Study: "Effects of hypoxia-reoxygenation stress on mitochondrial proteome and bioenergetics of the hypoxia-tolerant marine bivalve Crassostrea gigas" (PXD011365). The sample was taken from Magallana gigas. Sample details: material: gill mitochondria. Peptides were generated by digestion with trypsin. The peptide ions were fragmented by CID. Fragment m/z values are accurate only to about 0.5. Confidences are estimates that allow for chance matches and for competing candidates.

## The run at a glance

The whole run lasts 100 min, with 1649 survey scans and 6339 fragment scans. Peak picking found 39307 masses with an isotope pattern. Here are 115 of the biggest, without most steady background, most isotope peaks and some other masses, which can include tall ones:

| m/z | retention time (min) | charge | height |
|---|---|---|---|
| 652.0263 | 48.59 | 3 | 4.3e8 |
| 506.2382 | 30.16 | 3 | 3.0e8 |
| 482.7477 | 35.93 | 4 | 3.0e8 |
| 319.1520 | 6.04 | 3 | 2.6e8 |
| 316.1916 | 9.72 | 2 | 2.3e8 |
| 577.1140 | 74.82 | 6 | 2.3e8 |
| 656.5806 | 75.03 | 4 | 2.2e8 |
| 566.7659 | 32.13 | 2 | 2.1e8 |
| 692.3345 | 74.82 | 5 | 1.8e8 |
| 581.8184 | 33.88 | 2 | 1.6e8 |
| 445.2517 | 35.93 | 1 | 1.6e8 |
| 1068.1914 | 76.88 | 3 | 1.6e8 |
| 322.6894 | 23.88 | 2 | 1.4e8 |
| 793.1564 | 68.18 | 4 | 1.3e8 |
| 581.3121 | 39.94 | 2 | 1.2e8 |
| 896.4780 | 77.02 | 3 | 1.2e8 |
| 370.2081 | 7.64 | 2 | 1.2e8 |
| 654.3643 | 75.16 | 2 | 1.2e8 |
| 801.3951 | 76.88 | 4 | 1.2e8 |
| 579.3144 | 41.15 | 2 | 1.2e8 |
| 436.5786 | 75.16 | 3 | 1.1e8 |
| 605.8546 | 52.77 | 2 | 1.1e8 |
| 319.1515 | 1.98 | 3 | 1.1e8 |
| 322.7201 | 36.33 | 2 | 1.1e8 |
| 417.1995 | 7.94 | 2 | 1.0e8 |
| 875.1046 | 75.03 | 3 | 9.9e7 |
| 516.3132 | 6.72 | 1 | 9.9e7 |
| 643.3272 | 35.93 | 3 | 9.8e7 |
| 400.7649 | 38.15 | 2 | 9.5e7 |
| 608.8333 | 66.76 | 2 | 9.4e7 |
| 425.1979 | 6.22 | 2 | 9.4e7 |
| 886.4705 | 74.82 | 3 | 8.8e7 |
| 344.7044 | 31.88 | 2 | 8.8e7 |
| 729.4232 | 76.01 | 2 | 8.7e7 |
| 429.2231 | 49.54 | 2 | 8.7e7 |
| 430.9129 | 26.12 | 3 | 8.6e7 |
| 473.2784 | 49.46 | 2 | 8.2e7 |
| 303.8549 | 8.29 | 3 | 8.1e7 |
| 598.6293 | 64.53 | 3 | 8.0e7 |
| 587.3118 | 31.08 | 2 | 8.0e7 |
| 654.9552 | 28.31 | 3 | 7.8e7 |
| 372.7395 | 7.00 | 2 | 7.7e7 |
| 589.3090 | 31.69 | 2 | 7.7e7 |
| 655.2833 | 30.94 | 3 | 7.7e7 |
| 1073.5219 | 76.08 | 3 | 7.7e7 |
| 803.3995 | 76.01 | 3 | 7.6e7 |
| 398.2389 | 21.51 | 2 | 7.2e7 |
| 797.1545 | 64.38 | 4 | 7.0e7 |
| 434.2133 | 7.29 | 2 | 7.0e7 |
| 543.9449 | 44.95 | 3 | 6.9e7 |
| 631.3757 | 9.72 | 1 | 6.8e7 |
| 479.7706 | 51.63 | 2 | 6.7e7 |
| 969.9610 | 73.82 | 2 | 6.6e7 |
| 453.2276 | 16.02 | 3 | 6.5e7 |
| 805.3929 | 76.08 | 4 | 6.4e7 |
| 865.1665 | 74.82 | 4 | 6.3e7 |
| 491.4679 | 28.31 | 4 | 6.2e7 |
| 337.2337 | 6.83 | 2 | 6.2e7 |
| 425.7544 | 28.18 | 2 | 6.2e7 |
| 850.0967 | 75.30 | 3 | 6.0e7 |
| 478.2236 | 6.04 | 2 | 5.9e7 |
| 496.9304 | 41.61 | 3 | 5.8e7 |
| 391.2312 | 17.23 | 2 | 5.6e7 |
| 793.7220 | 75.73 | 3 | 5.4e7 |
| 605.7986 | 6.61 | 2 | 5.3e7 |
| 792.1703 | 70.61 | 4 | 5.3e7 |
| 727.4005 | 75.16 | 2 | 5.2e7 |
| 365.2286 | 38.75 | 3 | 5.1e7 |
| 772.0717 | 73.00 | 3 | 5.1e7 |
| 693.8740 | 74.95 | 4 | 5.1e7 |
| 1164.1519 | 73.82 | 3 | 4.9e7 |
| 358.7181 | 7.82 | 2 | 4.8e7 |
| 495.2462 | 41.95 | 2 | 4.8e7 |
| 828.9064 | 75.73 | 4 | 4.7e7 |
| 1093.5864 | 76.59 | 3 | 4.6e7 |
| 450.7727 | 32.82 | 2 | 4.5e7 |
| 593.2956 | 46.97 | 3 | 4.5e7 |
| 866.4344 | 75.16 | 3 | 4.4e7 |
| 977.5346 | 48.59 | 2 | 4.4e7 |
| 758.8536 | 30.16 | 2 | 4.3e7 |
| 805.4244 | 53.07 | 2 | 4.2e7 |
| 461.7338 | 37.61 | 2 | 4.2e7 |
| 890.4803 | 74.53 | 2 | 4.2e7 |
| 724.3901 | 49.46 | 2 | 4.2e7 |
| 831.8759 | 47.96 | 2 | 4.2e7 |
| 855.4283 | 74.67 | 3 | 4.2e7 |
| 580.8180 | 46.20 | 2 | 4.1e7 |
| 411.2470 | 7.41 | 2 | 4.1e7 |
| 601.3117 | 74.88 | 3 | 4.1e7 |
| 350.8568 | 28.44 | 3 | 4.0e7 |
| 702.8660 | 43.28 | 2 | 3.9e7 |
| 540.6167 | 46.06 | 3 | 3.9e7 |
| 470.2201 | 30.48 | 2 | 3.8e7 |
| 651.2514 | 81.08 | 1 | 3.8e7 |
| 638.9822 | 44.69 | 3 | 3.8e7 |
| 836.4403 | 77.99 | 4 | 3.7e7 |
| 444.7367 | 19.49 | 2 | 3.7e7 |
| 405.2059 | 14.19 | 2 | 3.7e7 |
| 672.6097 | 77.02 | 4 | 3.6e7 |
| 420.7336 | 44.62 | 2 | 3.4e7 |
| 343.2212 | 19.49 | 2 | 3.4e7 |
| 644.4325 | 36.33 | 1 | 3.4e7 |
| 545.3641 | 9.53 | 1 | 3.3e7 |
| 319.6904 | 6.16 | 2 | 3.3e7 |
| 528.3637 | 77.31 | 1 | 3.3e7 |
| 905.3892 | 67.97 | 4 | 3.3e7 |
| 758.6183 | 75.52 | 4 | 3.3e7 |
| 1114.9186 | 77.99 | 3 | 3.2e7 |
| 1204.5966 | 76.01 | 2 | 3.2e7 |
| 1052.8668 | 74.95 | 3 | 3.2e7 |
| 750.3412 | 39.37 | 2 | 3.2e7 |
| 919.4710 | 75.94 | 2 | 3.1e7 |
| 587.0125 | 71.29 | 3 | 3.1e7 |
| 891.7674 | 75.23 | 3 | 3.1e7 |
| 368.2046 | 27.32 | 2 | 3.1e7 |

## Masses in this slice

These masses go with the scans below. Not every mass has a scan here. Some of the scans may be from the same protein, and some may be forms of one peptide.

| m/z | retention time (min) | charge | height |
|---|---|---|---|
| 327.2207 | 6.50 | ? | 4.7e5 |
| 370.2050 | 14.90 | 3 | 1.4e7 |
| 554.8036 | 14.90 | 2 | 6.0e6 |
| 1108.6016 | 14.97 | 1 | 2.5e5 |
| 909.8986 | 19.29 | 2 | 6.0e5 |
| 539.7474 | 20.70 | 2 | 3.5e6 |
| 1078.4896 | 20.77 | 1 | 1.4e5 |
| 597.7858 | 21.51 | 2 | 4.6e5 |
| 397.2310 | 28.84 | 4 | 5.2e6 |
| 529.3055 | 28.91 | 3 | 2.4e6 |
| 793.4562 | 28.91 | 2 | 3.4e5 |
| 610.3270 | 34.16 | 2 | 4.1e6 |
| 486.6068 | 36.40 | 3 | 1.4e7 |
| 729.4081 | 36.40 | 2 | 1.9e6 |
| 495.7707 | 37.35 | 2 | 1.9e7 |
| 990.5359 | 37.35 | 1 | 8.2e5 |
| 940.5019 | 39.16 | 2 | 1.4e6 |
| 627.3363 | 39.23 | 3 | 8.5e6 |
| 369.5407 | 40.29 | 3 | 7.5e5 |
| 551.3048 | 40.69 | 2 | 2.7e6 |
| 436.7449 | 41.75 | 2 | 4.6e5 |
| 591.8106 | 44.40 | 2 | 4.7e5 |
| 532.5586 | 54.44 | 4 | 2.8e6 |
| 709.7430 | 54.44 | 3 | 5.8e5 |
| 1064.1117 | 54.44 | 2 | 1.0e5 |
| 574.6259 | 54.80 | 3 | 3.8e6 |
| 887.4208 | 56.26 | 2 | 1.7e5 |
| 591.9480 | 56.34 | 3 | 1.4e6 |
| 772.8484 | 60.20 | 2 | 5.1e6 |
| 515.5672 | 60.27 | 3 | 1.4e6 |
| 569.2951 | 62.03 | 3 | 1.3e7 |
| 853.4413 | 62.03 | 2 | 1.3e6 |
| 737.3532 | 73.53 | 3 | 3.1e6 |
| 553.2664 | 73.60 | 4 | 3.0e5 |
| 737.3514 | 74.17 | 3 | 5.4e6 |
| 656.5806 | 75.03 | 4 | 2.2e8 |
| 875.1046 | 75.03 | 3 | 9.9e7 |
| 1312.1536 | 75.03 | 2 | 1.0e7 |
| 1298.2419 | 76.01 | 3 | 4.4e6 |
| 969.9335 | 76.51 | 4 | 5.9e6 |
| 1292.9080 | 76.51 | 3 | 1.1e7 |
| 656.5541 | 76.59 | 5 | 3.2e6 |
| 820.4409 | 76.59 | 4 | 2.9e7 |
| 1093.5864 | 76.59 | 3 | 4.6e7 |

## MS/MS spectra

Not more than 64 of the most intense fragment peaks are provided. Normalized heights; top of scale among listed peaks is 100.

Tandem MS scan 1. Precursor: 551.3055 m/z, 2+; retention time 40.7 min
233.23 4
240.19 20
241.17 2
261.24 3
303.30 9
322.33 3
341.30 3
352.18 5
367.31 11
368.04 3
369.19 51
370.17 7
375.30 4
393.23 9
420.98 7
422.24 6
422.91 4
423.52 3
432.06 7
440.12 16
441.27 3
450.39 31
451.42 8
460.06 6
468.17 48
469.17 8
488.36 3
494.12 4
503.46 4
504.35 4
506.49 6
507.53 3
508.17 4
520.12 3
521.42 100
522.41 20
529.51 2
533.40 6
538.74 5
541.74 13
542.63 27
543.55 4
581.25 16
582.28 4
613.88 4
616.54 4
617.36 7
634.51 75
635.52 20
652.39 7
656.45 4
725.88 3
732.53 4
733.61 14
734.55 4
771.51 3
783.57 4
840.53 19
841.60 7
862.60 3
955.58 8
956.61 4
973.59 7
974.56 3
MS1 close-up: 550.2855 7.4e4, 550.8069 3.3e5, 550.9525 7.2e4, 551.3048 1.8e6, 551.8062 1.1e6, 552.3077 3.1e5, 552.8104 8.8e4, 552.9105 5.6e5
Sequences that fit:
* [Gln->pyro-Glu]-QQEVIAFRK 0.99
From: Citrate synthase (A0A8W8MUL8, Magallana gigas)
Ions assigned:
b2	240.19
y4²⁺	261.24
y2	303.30
a3	341.30
b3-NH3	352.18
y6²⁺	367.31
b3	369.19
b3 M+1	370.17
y3	450.39
y3 M+1	451.42
b4	468.17
b4 M+1	469.17
y4	521.42
y4 M+1	522.41
p-H2O²⁺	542.63
b5	581.25
b5 M+1	582.28
y5	634.51
y5 M+1	635.52
b6	652.39
y6	733.61
y6 M+1	734.55
a7	771.51
y7	862.60
b8	955.58
b8 M+1	956.61
y8-NH3	973.59
y8-NH3 M+1	974.56

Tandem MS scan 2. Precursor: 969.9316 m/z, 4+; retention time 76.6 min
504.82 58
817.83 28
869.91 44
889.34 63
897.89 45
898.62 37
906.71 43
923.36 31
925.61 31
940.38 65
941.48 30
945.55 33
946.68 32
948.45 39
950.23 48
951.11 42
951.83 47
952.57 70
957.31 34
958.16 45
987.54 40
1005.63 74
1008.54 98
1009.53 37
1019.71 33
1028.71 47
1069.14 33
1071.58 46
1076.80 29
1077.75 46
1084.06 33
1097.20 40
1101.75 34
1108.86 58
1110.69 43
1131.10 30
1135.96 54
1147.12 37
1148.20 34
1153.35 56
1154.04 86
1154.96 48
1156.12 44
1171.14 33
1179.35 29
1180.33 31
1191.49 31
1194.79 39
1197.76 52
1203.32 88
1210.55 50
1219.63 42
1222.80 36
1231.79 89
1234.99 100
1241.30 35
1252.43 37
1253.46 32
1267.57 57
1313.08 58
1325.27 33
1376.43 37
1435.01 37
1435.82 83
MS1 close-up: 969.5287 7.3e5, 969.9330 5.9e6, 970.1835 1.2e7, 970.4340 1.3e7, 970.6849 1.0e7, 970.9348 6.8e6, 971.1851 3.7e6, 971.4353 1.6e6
Sequences that fit:
* AGTSVGVVDMDKDWSYNFTSMLGYDEPDFTELMR 0.90
From: Citrate synthase (A0A8W8MUL8, Magallana gigas)
Ions assigned:
y8	1008.54
y8 M+1	1009.53
b22²⁺	1203.32
b23²⁺	1231.79
y10	1252.43
y10 M+1	1253.46
b24²⁺	1313.08
b26²⁺	1435.01

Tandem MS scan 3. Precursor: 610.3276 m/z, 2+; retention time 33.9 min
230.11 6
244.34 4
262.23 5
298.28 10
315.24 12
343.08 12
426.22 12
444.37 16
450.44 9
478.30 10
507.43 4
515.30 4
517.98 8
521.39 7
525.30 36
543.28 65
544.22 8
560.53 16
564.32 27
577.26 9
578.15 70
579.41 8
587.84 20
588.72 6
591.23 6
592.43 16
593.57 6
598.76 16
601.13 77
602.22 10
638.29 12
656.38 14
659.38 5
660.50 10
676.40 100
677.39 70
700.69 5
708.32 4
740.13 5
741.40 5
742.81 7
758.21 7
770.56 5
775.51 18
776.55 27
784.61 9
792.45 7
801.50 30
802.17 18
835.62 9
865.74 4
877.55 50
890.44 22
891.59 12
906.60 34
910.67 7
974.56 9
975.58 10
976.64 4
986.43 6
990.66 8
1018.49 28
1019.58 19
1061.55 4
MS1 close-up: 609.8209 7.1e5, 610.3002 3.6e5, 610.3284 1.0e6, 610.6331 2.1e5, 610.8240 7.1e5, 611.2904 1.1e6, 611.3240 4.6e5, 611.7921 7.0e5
Sequences that fit:
* SAAITVLNSESK 0.99
From: Citrate synthase (A0A8W8MUL8, Magallana gigas)
Ions assigned:
b3	230.11
a4	315.24
b4	343.08
b5-H2O	426.22
b5	444.37
y4	450.44
a6	515.30
b6-H2O	525.30
b6	543.28
b6 M+1	544.22
y5	564.32
p-H2O²⁺	601.13
b7-H2O	638.29
b7	656.38
y6-H2O	659.38
y6	677.39
b8	770.56
y7	776.55
y8	877.55
b10	986.43
y9	990.66
y10	1061.55

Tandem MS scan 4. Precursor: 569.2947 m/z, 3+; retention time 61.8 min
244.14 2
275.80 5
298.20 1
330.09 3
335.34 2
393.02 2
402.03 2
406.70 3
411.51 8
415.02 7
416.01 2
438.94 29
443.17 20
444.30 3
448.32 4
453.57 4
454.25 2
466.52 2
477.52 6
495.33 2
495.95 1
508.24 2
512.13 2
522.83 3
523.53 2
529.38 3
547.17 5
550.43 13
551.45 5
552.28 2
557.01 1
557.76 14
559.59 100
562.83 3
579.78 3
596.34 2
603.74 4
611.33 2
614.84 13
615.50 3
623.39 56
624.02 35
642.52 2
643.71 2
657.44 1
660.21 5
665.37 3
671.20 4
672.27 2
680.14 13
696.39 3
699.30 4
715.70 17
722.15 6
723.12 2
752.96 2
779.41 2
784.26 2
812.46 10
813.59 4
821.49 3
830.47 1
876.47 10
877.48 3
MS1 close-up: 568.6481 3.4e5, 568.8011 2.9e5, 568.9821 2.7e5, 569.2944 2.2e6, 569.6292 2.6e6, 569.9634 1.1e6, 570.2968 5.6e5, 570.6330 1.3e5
Sequences that fit:
* EFALQKLPNDPMFR 0.99
From: Citrate synthase (A0A8W8MUL8, Magallana gigas)
Ions assigned:
y7²⁺	438.94
b4-H2O	443.17
b4-H2O M+1	444.30
y8²⁺	495.33
y4	550.43
y4 M+1	551.45
y9²⁺	559.59
y10²⁺	623.39
y5	665.37
y11²⁺	680.14
y12²⁺	715.70
y6	779.41
b7-H2O	812.46
y7	876.47
y7 M+1	877.48

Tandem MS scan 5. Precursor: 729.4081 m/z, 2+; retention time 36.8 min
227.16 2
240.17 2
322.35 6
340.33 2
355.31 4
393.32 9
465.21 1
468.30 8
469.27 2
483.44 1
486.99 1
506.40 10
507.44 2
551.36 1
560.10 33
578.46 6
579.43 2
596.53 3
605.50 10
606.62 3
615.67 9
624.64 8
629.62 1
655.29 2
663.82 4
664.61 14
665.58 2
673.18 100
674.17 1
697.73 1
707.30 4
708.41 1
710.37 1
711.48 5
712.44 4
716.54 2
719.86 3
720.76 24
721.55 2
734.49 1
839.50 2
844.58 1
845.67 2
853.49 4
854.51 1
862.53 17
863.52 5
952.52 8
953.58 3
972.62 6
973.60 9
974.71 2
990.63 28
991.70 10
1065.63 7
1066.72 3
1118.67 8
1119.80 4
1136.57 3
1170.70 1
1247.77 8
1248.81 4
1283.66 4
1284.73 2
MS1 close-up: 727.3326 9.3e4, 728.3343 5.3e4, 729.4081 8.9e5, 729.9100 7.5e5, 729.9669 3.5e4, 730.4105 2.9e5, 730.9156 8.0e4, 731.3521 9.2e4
Sequences that fit:
* IPEKQQEVIAFR 0.99
From: Citrate synthase (A0A8W8MUL8, Magallana gigas)
Ions assigned:
b3	340.33
y3	393.32
b4	468.30
b4 M+1	469.27
y4	506.40
y4 M+1	507.44
y9²⁺	560.10
b5-H2O	578.46
b5	596.53
y5	605.50
y5 M+1	606.62
y10-H2O²⁺	615.67
y10²⁺	624.64
y11²⁺	673.18
y6-H2O	716.54
p-H2O²⁺	720.76
y7-H2O	844.58
b7	853.49
b7 M+1	854.51
y7	862.53
y7 M+1	863.52
b8	952.52
b8 M+1	953.58
y8-H2O	972.62
y8-NH3	973.60
y8-NH3 M+1	974.71
y8	990.63
y8 M+1	991.70
b9	1065.63
b9 M+1	1066.72
y9	1118.67
b10	1136.57
y10	1247.77
y10 M+1	1248.81
b11	1283.66
b11 M+1	1284.73

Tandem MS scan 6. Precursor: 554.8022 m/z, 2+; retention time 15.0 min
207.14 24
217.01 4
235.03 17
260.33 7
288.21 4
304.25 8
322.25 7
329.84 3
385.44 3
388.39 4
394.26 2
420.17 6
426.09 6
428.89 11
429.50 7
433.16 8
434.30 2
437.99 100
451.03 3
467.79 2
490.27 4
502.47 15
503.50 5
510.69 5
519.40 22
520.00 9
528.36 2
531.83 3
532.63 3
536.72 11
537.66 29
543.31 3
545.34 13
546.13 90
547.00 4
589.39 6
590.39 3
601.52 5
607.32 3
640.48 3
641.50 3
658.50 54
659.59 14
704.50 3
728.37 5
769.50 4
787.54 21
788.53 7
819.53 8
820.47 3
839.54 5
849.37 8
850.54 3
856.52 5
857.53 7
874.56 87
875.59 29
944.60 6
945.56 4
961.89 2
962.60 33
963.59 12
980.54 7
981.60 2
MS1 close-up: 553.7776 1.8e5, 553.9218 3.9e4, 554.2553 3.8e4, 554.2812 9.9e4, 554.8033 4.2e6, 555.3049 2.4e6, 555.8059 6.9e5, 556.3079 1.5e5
Sequences that fit:
* AYSEGVNKLK 0.99
From: Citrate synthase (A0A8W8MUL8, Magallana gigas)
Ions assigned:
a2	207.14
b2	235.03
y2	260.33
b3-H2O	304.25
b3	322.25
y6²⁺	329.84
y3	388.39
y8-H2O²⁺	428.89
b4-H2O	433.16
b4-H2O M+1	434.30
y8²⁺	437.99
b5-H2O	490.27
y4	502.47
y4 M+1	503.50
y9²⁺	519.40
p-H2O²⁺	546.13
b6-H2O	589.39
b6-H2O M+1	590.39
y5	601.52
b6	607.32
y6-H2O	640.48
y6	658.50
y6 M+1	659.59
y7-H2O	769.50
y7	787.54
y7 M+1	788.53
b8	849.37
b8 M+1	850.54
y8-H2O	856.52
y8-NH3	857.53
y8	874.56
y8 M+1	875.59
b9-H2O	944.60
b9	962.60
b9 M+1	963.59

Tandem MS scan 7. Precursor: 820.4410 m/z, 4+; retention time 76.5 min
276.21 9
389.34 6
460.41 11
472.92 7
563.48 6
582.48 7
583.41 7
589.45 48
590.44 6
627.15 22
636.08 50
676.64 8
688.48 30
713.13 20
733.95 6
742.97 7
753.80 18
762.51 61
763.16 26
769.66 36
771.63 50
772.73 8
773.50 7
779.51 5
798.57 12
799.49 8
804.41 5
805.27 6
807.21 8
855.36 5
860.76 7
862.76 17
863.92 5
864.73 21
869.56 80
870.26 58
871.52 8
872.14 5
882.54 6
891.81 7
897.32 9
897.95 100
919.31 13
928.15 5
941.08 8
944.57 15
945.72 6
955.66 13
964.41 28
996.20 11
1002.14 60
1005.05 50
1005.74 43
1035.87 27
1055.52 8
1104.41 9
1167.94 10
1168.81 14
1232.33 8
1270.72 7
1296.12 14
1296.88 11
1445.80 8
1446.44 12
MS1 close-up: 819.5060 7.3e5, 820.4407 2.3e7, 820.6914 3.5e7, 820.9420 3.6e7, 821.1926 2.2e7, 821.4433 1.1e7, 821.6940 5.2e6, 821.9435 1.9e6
Sequences that fit:
* GGKEPLPEGLFWLLVTGDVPTQQQVEAITR 0.99
From: Citrate synthase (A0A8W8MUL8, Magallana gigas)
Ions assigned:
y2	276.21
y3	389.34
y4	460.41
y8²⁺	472.92
b11²⁺	563.48
b6	582.48
y5	589.45
y5 M+1	590.44
y11²⁺	636.08
y6	688.48
b13²⁺	713.13
y13²⁺	742.97
b14²⁺	769.66
y14²⁺	771.63
y7-H2O	798.57
b16-H2O²⁺	860.76
y16-H2O²⁺	862.76
b16²⁺	869.56
y16²⁺	871.52
b17²⁺	897.95
y17-H2O²⁺	919.31
y17²⁺	928.15
y8	944.57
y8 M+1	945.72
b18²⁺	955.66
b19-H2O²⁺	996.20
b19²⁺	1005.05
b21²⁺	1104.41
b22²⁺	1167.94
b23²⁺	1232.33
y11	1270.72
b24²⁺	1296.12

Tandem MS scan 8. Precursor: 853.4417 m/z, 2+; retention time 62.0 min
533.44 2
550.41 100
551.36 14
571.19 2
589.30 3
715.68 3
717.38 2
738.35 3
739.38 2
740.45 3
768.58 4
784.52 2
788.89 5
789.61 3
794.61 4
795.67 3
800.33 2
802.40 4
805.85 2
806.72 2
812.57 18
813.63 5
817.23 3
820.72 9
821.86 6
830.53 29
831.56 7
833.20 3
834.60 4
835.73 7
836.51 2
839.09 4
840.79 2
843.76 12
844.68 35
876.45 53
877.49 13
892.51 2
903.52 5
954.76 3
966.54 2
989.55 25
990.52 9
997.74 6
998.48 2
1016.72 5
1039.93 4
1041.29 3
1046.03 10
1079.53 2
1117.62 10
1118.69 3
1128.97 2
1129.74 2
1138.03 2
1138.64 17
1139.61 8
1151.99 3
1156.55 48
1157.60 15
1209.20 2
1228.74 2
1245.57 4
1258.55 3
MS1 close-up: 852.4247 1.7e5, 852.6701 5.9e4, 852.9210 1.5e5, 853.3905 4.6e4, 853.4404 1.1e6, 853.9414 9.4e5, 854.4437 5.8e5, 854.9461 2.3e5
Sequences that fit:
* EFALQKLPNDPMFR 0.99
From: Citrate synthase (A0A8W8MUL8, Magallana gigas)
Ions assigned:
y4	550.41
y4 M+1	551.36
b5	589.30
b6	717.38
b7-H2O	812.57
b7	830.53
b7 M+1	831.56
p-H2O²⁺	844.68
y7	876.45
y7 M+1	877.49
y8	989.55
y8 M+1	990.52
y9	1117.62
y9 M+1	1118.69
b10-H2O	1138.64
b10	1156.55
b10 M+1	1157.60

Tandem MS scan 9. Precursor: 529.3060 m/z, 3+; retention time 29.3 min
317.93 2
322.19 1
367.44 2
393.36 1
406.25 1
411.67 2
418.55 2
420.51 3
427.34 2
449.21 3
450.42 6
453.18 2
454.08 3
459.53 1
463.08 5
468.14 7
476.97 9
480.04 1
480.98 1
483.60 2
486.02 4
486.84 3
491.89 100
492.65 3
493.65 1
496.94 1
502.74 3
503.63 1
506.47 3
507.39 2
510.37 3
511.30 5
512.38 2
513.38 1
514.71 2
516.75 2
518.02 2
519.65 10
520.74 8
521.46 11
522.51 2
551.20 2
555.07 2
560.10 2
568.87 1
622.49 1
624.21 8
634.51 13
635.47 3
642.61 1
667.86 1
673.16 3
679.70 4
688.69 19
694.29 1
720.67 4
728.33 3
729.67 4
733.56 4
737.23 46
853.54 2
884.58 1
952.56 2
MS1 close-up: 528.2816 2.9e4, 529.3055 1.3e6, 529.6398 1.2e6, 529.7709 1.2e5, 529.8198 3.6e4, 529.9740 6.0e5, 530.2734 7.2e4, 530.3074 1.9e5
Compared with scan 5, this peptide measures about 128.09 Da heavier. Recurring here: scan 5's b8. Moved by the same mass, divided by the ion's charge: scan 5's y3 to 521.46 (y4 here), y4 to 634.51 (y5 here), y5 to 733.56 (y6 here), y9²⁺ to 624.21 (y10²⁺ here), y10²⁺ to 688.69 (y11²⁺ here).
Sequences that fit:
* IPEKQQEVIAFRK 0.99
From: Citrate synthase (A0A8W8MUL8, Magallana gigas)
Ions assigned:
y6²⁺	367.44
b8²⁺	476.97
y12³⁺	491.89
y4	521.46
y4 M+1	522.51
y10²⁺	624.21
y5	634.51
y5 M+1	635.47
y11²⁺	688.69
b12²⁺	720.67
y6	733.56
y12²⁺	737.23
b8	952.56

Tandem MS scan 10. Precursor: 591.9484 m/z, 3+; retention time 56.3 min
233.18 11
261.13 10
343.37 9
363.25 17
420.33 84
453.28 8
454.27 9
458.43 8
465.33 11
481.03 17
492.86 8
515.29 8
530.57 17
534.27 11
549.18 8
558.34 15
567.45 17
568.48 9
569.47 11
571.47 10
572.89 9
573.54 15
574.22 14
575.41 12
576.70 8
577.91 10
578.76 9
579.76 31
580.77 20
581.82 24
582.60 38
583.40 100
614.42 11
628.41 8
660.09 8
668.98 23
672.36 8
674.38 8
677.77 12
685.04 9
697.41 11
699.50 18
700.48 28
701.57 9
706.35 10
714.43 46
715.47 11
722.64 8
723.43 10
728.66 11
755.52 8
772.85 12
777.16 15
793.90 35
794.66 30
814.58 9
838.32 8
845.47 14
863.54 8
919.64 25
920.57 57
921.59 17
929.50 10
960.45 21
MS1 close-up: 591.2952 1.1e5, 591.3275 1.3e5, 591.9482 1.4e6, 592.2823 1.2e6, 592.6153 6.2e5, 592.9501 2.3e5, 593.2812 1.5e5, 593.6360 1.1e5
Sequences that fit:
* TKVGEVTVDMMYGGMR 0.99
From: Citrate synthase (A0A8W8MUL8, Magallana gigas)
Ions assigned:
y3	363.25
y4	420.33
b9²⁺	465.33
y8²⁺	481.03
b5	515.29
y9²⁺	530.57
y5	583.40
b6	614.42
b13²⁺	706.35
y6	714.43
y13²⁺	723.43
b8	814.58
y7	845.47
b9	929.50
y8	960.45

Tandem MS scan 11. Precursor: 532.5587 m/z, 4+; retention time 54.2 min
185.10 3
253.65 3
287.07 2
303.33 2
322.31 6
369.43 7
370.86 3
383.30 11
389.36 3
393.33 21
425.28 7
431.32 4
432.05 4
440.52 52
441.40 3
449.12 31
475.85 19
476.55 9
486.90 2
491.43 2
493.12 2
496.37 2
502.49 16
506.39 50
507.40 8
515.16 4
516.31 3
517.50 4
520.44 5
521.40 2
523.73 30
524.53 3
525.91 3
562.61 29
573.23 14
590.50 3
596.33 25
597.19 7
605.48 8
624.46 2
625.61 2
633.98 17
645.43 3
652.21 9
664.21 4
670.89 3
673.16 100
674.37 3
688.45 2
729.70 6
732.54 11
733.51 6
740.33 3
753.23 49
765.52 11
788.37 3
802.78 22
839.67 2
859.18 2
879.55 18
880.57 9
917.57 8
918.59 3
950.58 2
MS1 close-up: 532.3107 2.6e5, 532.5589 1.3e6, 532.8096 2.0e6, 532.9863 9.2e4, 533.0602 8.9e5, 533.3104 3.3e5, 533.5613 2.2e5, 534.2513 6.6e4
Compared with scan 5, the neutral mass is about 669.40 Da heavier. Shared peaks include scan 5's y3, y4, y5 and y11²⁺.
Sequences that fit:
* EVLTVKIPEKQQEVIAFR 0.99
From: Citrate synthase (A0A8W8MUL8, Magallana gigas)
Ions assigned:
y2	322.31
y3	393.33
b4-H2O	425.28
y11³⁺	449.12
y4	506.39
y4 M+1	507.40
y14³⁺	562.61
y15³⁺	596.33
y5	605.48
y11²⁺	673.16
y12²⁺	729.70
b13-H2O²⁺	753.23
b7-H2O	765.52
b14-H2O²⁺	802.78

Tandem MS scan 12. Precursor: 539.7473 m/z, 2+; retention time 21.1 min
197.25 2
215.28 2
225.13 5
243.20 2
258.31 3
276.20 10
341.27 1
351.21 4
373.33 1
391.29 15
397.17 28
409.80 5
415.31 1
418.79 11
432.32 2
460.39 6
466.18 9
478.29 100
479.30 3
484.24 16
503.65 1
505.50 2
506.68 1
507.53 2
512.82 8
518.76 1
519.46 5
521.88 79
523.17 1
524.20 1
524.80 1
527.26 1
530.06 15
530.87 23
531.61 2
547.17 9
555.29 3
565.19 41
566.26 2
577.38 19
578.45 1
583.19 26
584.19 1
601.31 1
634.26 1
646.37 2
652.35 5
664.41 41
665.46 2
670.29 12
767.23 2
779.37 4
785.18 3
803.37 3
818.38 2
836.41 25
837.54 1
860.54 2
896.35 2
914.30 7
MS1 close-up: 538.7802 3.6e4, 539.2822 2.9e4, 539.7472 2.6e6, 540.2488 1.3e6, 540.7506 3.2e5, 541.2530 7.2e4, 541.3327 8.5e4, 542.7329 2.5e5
Sequences that fit:
* ELGDSVSDEK 0.99
From: Citrate synthase (A0A8W8MUL8, Magallana gigas)
Ions assigned:
a2	215.28
b2-H2O	225.13
b2	243.20
y2-H2O	258.31
y2	276.20
y3	391.29
b4-H2O	397.17
y8-H2O²⁺	409.80
y8²⁺	418.79
y4-H2O	460.39
y4	478.29
y4 M+1	479.30
b5-H2O	484.24
p-H2O²⁺	530.87
y5	577.38
y5 M+1	578.45
y6	664.41
y6 M+1	665.46
b7-H2O	670.29
y7	779.37
b8	803.37
y8	836.41
y8 M+1	837.54

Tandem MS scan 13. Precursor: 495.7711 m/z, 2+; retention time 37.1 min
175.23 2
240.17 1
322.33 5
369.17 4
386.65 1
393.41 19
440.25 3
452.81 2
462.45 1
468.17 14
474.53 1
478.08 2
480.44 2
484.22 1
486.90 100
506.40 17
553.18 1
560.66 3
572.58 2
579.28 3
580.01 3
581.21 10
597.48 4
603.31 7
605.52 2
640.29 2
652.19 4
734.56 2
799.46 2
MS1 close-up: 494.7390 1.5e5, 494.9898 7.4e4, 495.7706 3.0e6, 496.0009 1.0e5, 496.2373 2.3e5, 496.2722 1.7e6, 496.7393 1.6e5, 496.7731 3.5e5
Against scan 11, the neutral mass is about 1136.68 Da lighter. The peaks in common include that scan's y2, y3 and y4.
Sequences that fit:
* QQEVIAFR 0.99
From: Citrate synthase (A0A8W8MUL8, Magallana gigas)
Ions assigned:
y1	175.23
y2	322.33
b3-NH3	369.17
y3	393.41
p-H2O²⁺	486.90
y4	506.40
y6	734.56

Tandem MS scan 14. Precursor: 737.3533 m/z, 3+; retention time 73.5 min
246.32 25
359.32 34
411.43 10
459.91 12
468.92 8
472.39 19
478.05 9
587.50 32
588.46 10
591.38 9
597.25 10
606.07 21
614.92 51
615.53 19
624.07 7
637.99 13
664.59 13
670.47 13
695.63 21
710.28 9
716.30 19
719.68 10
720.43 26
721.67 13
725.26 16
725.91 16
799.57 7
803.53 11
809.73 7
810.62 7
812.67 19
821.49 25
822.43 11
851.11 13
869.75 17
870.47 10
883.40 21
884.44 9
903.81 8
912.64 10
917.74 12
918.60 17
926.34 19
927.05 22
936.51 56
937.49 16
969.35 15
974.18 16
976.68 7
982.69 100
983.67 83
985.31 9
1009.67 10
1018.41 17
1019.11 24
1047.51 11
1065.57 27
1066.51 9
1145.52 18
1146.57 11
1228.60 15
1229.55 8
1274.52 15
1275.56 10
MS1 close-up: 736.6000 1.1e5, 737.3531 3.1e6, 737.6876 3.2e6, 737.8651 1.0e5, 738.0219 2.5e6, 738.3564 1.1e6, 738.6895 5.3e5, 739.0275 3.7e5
Sequences that fit:
* LKYWEYVYEDSM[Oxidation]DLIAR 0.99
From: Citrate synthase (A0A8W8MUL8, Magallana gigas)
Ions assigned:
y2	246.32
y3	359.32
y7²⁺	411.43
y8-H2O²⁺	459.91
y8²⁺	468.92
y4	472.39
y5	587.50
y5 M+1	588.46
b4	591.38
y10²⁺	614.92
b9²⁺	637.99
y11²⁺	664.59
b10²⁺	695.63
b5	720.43
b12-H2O²⁺ or y7-H2O	803.53
b12²⁺	812.67
y7	821.49
y7 M+1	822.43
b6	883.40
b6 M+1	884.44
y14²⁺	903.81
b14²⁺	926.34
y8	936.51
y8 M+1	937.49
b15-H2O²⁺	974.18
b7	982.69
y15²⁺	985.31
b16-H2O²⁺	1009.67
b16²⁺	1018.41
y9-H2O	1047.51
y9	1065.57
y9 M+1	1066.51
y10	1228.60
y10 M+1	1229.55

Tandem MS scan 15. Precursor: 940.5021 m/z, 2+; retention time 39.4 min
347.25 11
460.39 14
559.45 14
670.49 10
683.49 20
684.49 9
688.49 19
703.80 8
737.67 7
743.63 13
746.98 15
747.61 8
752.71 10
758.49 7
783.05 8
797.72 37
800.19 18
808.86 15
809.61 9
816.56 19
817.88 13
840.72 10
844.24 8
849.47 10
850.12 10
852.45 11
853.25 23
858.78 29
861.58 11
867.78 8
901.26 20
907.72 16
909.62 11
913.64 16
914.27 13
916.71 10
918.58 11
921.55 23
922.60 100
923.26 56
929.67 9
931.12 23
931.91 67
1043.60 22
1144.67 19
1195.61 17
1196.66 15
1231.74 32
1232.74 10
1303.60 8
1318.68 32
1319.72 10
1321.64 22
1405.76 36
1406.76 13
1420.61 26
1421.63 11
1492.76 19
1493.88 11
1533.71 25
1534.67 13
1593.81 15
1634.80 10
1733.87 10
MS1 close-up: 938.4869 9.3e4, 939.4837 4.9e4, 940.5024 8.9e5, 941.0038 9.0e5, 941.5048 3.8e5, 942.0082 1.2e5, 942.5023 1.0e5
Sequences that fit:
* GTQTSSSSTNLKEVLTVK 0.99
From: Citrate synthase (A0A8W8MUL8, Magallana gigas)
Ions assigned:
y3	347.25
y4	460.39
y5	559.45
y6	688.49
y14-H2O²⁺	737.67
y14²⁺	746.98
b15-H2O²⁺	758.49
y15²⁺	797.72
y7	816.56
b16²⁺	817.88
y16²⁺	861.58
y8	929.67
p-H2O²⁺	931.91
y9	1043.60
y10	1144.67
y11	1231.74
y11 M+1	1232.74
b13-H2O	1303.60
y12	1318.68
y12 M+1	1319.72
b13	1321.64
y13	1405.76
y13 M+1	1406.76
b14	1420.61
b14 M+1	1421.63
y14	1492.76
y14 M+1	1493.88
b15	1533.71
b15 M+1	1534.67
y15	1593.81
b16	1634.80
b17	1733.87

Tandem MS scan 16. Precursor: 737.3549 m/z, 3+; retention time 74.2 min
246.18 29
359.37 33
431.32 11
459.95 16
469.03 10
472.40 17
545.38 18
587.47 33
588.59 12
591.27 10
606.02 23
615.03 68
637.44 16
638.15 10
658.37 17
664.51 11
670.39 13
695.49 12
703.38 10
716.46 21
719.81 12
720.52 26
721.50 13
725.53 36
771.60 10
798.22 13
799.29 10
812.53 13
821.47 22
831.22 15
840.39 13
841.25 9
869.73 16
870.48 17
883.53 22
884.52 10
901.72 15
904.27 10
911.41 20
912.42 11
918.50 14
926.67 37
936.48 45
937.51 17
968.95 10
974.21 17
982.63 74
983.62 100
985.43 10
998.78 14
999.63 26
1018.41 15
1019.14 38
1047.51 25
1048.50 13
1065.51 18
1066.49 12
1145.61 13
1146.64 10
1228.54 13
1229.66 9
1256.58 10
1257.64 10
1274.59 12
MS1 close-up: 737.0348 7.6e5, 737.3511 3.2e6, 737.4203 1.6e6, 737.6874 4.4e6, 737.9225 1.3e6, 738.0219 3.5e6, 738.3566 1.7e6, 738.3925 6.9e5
Same precursor as scan 14. Shared peaks include that scan's y5, y7, y8, y8²⁺, y9, y10, y10²⁺ and y11²⁺.
Sequences that fit:
* LKYWEYVYEDSM[Oxidation]DLIAR 0.99
From: Citrate synthase (A0A8W8MUL8, Magallana gigas)
Ions assigned:
y2	246.18
y3	359.37
y8-H2O²⁺	459.95
y8²⁺	469.03
y4	472.40
y5	587.47
y5 M+1	588.59
y10-H2O²⁺	606.02
y10²⁺	615.03
b9²⁺	638.15
y11²⁺	664.51
b10²⁺	695.49
b5-NH3	703.38
y6-H2O	716.46
b5	720.52
b5 M+1	721.50
b12²⁺	812.53
y7	821.47
b6	883.53
b6 M+1	884.52
b14²⁺	926.67
y8	936.48
y8 M+1	937.51
b15-H2O²⁺	974.21
b7	982.63
y9	1065.51
y9 M+1	1066.49
b8	1145.61
b8 M+1	1146.64
y10	1228.54
y10 M+1	1229.66
b9	1274.59

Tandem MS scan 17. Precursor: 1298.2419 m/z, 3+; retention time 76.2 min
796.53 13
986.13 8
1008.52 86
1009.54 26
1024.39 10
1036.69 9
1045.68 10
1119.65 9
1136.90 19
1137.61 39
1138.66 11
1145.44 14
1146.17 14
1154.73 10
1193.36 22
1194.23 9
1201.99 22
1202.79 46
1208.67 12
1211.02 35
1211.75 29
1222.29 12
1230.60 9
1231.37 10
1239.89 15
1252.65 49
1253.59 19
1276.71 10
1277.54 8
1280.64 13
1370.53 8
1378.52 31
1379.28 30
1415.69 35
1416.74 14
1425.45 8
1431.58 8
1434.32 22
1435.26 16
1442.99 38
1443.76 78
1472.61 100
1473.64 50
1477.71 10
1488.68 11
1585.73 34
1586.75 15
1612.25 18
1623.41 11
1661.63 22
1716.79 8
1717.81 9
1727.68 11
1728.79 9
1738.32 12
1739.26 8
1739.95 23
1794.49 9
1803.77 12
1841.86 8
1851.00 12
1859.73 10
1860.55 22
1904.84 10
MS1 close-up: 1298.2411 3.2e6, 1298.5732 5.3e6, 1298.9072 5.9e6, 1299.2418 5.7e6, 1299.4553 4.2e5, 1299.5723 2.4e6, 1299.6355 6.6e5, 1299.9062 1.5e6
Relative to scan 2, the neutral mass is about 16.01 Da heavier. Recurring here: that scan's y8 and y10. Shifted by that mass, divided by the ion's charge: scan 2's b22²⁺ to 1211.02, b23²⁺ to 1239.89, b26²⁺ to 1442.99.
Sequences that fit:
* AGTSVGVVDM[Oxidation]DKDWSYNFTSMLGYDEPDFTELMR 0.95
From: Citrate synthase (A0A8W8MUL8, Magallana gigas)
Ions assigned:
y6	796.53
b18-H2O²⁺	986.13
y8	1008.52
y8 M+1	1009.54
b19-H2O²⁺ or y25³⁺	1036.69
b19²⁺	1045.68
y9-H2O	1119.65
y9	1137.61
y9 M+1	1138.66
b21²⁺	1154.73
y20²⁺	1208.67
b22²⁺	1211.02
b23-H2O²⁺	1230.60
b23²⁺	1239.89
y10	1252.65
y10 M+1	1253.59
b25²⁺	1378.52
y11	1415.69
y11 M+1	1416.74
b26-H2O²⁺	1434.32
b26²⁺	1442.99
y12	1472.61
y12 M+1	1473.64
b14	1477.71
y13	1585.73
y13 M+1	1586.75
y27²⁺	1661.63
y14	1716.79
y14 M+1	1717.81
b16	1727.68
b16 M+1	1728.79
b32²⁺	1794.49
y15	1803.77
b17	1841.86
b33-H2O²⁺	1851.00
b33²⁺	1859.73
y16	1904.84

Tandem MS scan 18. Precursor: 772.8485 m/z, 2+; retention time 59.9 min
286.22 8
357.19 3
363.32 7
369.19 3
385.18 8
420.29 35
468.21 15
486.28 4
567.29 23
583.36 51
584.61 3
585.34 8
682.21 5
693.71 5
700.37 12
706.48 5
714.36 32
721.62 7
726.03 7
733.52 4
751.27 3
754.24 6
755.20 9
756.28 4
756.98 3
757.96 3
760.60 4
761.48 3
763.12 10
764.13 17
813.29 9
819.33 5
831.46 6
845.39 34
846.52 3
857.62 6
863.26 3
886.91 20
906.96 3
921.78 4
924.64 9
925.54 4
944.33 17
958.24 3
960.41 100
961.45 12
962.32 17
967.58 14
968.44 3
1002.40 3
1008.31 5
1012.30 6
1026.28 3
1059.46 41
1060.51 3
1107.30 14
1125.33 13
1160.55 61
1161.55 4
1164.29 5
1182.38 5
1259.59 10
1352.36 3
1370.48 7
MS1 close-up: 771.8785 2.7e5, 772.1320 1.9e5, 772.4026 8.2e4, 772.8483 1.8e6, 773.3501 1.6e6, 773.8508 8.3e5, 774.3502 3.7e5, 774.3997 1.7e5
Relative to scan 10, the neutral mass is about 229.14 Da lighter. Shared peaks include scan 10's y3, y4, y5, y6, y7 and y8. Shifted by that mass: scan 10's b5 to 286.22 (b3 here), b6 to 385.18 (b4 here), b8 to 585.34 (b6 here), b9 to 700.37 (b7 here).
Sequences that fit:
* VGEVTVDMMYGGMR 0.99
From: Citrate synthase (A0A8W8MUL8, Magallana gigas)
Ions assigned:
b3	286.22
a4	357.19
y3	363.32
b4	385.18
y4	420.29
b5-H2O	468.21
b5	486.28
b6-H2O	567.29
y5	583.36
b6	585.34
b7	700.37
y6	714.36
p-H2O²⁺	764.13
b8-H2O	813.29
b8	831.46
y7	845.39
y7 M+1	846.52
b9-H2O	944.33
y8	960.41
y8 M+1	961.45
b9	962.32
y9	1059.46
y9 M+1	1060.51
y10	1160.55
y10 M+1	1161.55
y11	1259.59

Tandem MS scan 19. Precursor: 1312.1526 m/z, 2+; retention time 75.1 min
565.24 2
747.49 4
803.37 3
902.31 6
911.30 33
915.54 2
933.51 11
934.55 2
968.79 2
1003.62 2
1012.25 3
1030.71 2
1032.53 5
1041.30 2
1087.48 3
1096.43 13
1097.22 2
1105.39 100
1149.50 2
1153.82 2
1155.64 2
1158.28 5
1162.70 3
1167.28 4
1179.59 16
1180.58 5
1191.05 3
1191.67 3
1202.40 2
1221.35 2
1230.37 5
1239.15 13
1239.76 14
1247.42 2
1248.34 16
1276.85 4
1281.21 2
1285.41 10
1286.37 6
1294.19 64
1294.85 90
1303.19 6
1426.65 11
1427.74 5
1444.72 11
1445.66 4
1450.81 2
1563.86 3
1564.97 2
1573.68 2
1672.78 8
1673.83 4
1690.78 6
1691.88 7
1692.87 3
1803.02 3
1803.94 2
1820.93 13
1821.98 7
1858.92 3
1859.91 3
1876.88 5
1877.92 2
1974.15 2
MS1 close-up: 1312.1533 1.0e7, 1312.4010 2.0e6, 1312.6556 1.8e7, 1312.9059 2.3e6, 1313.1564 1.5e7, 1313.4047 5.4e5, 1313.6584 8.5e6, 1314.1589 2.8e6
Compared with scan 12, this peptide measures about 1544.81 Da heavier. Recurring here: that scan's b8. Moved by the same mass, divided by the ion's charge: scan 12's y2 to 1820.93 (y15 here), y8²⁺ to 1191.05 (y21²⁺ here).
Sequences that fit:
* ELGDSVSDEKLRDFVWNTLQSGK 0.99
From: Citrate synthase (A0A8W8MUL8, Magallana gigas)
Ions assigned:
y7	747.49
b8	803.37
y15²⁺	911.30
y8-H2O	915.54
y8	933.51
y8 M+1	934.55
y9	1032.53
y19-H2O²⁺ or y19-NH3²⁺	1096.43
y19²⁺	1105.39
b11-H2O	1155.64
y10	1179.59
y10 M+1	1180.58
y21²⁺	1191.05
y11	1294.85
p-H2O²⁺	1303.19
b13-H2O	1426.65
b13	1444.72
b13 M+1	1445.66
y12	1450.81
y13	1563.86
y13 M+1	1564.97
b14-H2O	1573.68
b15-H2O	1672.78
b15	1690.78
y15-H2O	1803.02
y15	1820.93
y15 M+1	1821.98
b16-H2O	1858.92
b16	1876.88
b16 M+1	1877.92

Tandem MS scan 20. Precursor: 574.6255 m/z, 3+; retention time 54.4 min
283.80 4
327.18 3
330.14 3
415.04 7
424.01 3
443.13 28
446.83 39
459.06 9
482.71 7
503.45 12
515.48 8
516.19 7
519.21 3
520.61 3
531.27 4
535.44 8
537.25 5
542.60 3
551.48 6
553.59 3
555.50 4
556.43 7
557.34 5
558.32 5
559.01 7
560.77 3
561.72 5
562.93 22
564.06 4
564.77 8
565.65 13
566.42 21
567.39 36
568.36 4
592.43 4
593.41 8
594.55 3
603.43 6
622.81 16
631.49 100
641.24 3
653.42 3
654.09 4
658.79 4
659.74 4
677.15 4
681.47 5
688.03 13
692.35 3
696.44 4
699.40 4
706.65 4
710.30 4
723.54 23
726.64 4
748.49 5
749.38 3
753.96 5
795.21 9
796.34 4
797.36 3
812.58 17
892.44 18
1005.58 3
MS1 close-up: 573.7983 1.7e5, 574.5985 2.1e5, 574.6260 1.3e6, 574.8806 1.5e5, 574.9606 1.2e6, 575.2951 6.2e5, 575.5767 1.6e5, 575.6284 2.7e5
Relative to scan 8, this peptide measures about 15.99 Da heavier. Moved by the same mass: that scan's y4 to 566.42, y7 to 892.44, y8 to 1005.58.
Sequences that fit:
* EFALQKLPNDPM[Oxidation]FR 0.99
From: Citrate synthase (A0A8W8MUL8, Magallana gigas)
Ions assigned:
b3-H2O	330.14
b4-H2O	443.13
y7²⁺	446.83
y11³⁺	459.06
y8²⁺	503.45
y4	566.42
y9²⁺	567.39
y10-NH3²⁺ or y10-H2O²⁺	622.81
y10²⁺	631.49
y5	681.47
y11²⁺	688.03
b6-H2O	699.40
y12²⁺	723.54
y6	795.21
y6 M+1	796.34
b7-H2O	812.58
y7	892.44
y8	1005.58

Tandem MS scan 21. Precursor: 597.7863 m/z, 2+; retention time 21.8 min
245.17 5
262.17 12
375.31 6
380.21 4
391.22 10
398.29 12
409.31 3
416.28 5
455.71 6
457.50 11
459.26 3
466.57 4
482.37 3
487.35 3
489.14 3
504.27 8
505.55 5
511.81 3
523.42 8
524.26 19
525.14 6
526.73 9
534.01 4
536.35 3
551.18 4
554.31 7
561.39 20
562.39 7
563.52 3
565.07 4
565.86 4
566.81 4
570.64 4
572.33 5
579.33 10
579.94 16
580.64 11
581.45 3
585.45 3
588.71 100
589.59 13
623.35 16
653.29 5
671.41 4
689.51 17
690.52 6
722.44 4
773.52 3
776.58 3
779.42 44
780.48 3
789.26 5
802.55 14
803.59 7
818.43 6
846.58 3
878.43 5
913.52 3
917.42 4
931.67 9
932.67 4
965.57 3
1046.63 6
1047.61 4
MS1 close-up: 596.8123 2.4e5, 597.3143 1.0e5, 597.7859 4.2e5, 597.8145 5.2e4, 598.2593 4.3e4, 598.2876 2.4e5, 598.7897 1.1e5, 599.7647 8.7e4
Sequences that fit:
* AGTSVGVVDM[Oxidation]DK 0.99
From: Citrate synthase (A0A8W8MUL8, Magallana gigas)
Ions assigned:
y2-NH3	245.17
y2	262.17
y3-H2O	391.22
b5-H2O	398.29
y3	409.31
b5	416.28
y4	524.26
y4 M+1	525.14
b7-H2O	554.31
b7	572.33
p-H2O²⁺	588.71
y5	623.35
b8	671.41
y6	722.44
y7	779.42
y7 M+1	780.48
y8	878.43
y9	965.57

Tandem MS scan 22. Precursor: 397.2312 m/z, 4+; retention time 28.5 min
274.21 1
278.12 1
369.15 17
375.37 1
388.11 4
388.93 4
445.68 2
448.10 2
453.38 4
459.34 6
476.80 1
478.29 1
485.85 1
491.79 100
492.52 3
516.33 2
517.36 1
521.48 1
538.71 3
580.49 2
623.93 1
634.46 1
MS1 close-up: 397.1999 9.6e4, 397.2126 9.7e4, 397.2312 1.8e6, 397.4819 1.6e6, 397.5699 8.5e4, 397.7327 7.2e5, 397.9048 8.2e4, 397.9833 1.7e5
Sequences that fit:
* IPEKQQEVIAFRK 0.90
From: Citrate synthase (A0A8W8MUL8, Magallana gigas)
Ions assigned:
y11³⁺	459.34
y12³⁺	491.79

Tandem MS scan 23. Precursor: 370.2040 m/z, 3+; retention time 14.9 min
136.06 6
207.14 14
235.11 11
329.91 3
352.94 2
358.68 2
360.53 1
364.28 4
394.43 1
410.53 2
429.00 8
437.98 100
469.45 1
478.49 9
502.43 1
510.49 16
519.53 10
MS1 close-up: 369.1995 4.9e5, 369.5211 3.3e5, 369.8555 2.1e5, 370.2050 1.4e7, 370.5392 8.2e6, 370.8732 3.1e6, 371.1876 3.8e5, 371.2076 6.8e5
The same neutral mass as scan 6, at another charge and at about the same time. Shared peaks include that scan's b2, y4, y6²⁺, y8²⁺ and y9²⁺.
Sequences that fit:
* AYSEGVNKLK 0.99
From: Citrate synthase (A0A8W8MUL8, Magallana gigas)
Ions assigned:
immonium Y	136.06
a2	207.14
b2	235.11
y6²⁺	329.91
p-H2O³⁺	364.28
y8²⁺	437.98
y4	502.43
y9-H2O²⁺	510.49
y9²⁺	519.53

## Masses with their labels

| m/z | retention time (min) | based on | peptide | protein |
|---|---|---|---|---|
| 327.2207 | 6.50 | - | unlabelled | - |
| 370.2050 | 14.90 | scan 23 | AYSEGVNKLK | Citrate synthase (A0A8W8MUL8) |
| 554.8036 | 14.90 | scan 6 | AYSEGVNKLK | Citrate synthase (A0A8W8MUL8) |
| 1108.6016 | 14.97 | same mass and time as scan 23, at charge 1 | AYSEGVNKLK | Citrate synthase (A0A8W8MUL8) |
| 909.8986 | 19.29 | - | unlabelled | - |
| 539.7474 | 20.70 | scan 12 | ELGDSVSDEK | Citrate synthase (A0A8W8MUL8) |
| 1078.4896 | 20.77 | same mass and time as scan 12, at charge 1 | ELGDSVSDEK | Citrate synthase (A0A8W8MUL8) |
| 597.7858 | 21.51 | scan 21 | AGTSVGVVDM[Oxidation]DK | Citrate synthase (A0A8W8MUL8) |
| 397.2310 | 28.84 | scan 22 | IPEKQQEVIAFRK | Citrate synthase (A0A8W8MUL8) |
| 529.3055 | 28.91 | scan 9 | IPEKQQEVIAFRK | Citrate synthase (A0A8W8MUL8) |
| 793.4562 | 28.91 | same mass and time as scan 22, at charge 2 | IPEKQQEVIAFRK | Citrate synthase (A0A8W8MUL8) |
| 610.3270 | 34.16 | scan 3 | SAAITVLNSESK | Citrate synthase (A0A8W8MUL8) |
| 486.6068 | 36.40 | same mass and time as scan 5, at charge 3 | IPEKQQEVIAFR | Citrate synthase (A0A8W8MUL8) |
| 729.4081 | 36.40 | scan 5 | IPEKQQEVIAFR | Citrate synthase (A0A8W8MUL8) |
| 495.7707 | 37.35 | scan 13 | QQEVIAFR | Citrate synthase (A0A8W8MUL8) |
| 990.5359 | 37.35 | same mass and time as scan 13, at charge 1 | QQEVIAFR | Citrate synthase (A0A8W8MUL8) |
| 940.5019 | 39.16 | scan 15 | GTQTSSSSTNLKEVLTVK | Citrate synthase (A0A8W8MUL8) |
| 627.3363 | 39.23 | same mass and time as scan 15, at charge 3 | GTQTSSSSTNLKEVLTVK | Citrate synthase (A0A8W8MUL8) |
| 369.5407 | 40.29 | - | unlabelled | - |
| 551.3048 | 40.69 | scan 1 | [Gln->pyro-Glu]-QQEVIAFRK | Citrate synthase (A0A8W8MUL8) |
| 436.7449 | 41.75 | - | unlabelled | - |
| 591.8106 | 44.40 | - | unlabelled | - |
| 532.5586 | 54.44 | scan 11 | EVLTVKIPEKQQEVIAFR | Citrate synthase (A0A8W8MUL8) |
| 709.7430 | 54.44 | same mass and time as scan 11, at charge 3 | EVLTVKIPEKQQEVIAFR | Citrate synthase (A0A8W8MUL8) |
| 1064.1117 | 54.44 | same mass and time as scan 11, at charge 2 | EVLTVKIPEKQQEVIAFR | Citrate synthase (A0A8W8MUL8) |
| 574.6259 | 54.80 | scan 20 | EFALQKLPNDPM[Oxidation]FR | Citrate synthase (A0A8W8MUL8) |
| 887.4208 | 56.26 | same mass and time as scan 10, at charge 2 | TKVGEVTVDMMYGGMR | Citrate synthase (A0A8W8MUL8) |
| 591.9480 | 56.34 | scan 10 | TKVGEVTVDMMYGGMR | Citrate synthase (A0A8W8MUL8) |
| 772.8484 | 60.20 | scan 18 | VGEVTVDMMYGGMR | Citrate synthase (A0A8W8MUL8) |
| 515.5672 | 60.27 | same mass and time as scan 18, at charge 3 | VGEVTVDMMYGGMR | Citrate synthase (A0A8W8MUL8) |
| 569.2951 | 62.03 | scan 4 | EFALQKLPNDPMFR | Citrate synthase (A0A8W8MUL8) |
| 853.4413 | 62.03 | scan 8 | EFALQKLPNDPMFR | Citrate synthase (A0A8W8MUL8) |
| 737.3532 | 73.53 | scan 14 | LKYWEYVYEDSM[Oxidation]DLIAR | Citrate synthase (A0A8W8MUL8) |
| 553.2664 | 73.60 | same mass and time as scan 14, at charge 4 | LKYWEYVYEDSM[Oxidation]DLIAR | Citrate synthase (A0A8W8MUL8) |
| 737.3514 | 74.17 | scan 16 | LKYWEYVYEDSM[Oxidation]DLIAR | Citrate synthase (A0A8W8MUL8) |
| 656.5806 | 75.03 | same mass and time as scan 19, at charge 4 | ELGDSVSDEKLRDFVWNTLQSGK | Citrate synthase (A0A8W8MUL8) |
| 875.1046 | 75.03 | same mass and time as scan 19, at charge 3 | ELGDSVSDEKLRDFVWNTLQSGK | Citrate synthase (A0A8W8MUL8) |
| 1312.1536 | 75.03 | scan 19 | ELGDSVSDEKLRDFVWNTLQSGK | Citrate synthase (A0A8W8MUL8) |
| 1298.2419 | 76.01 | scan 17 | AGTSVGVVDM[Oxidation]DKDWSYNFTSMLGYDEPDFTELMR | Citrate synthase (A0A8W8MUL8) |
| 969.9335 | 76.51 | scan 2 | AGTSVGVVDMDKDWSYNFTSMLGYDEPDFTELMR | Citrate synthase (A0A8W8MUL8) |
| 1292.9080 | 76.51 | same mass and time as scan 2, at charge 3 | AGTSVGVVDMDKDWSYNFTSMLGYDEPDFTELMR | Citrate synthase (A0A8W8MUL8) |
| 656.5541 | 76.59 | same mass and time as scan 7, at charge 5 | GGKEPLPEGLFWLLVTGDVPTQQQVEAITR | Citrate synthase (A0A8W8MUL8) |
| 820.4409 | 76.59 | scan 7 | GGKEPLPEGLFWLLVTGDVPTQQQVEAITR | Citrate synthase (A0A8W8MUL8) |
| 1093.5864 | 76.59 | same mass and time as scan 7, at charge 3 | GGKEPLPEGLFWLLVTGDVPTQQQVEAITR | Citrate synthase (A0A8W8MUL8) |

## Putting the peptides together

- Scans 1, 2, 3, 4, 5, 6, 7, 8, 9, 10, 11, 12, 13, 14, 15, 16, 17, 18, 19, 20, 21, 22 and 23: 17 peptides of Citrate synthase (A0A8W8MUL8, Magallana gigas). These scans cover residues 23-53, 58-73, 110-139, 169-180, 184-208, 223-256, 318-340 and 362-375 of its 466 residues.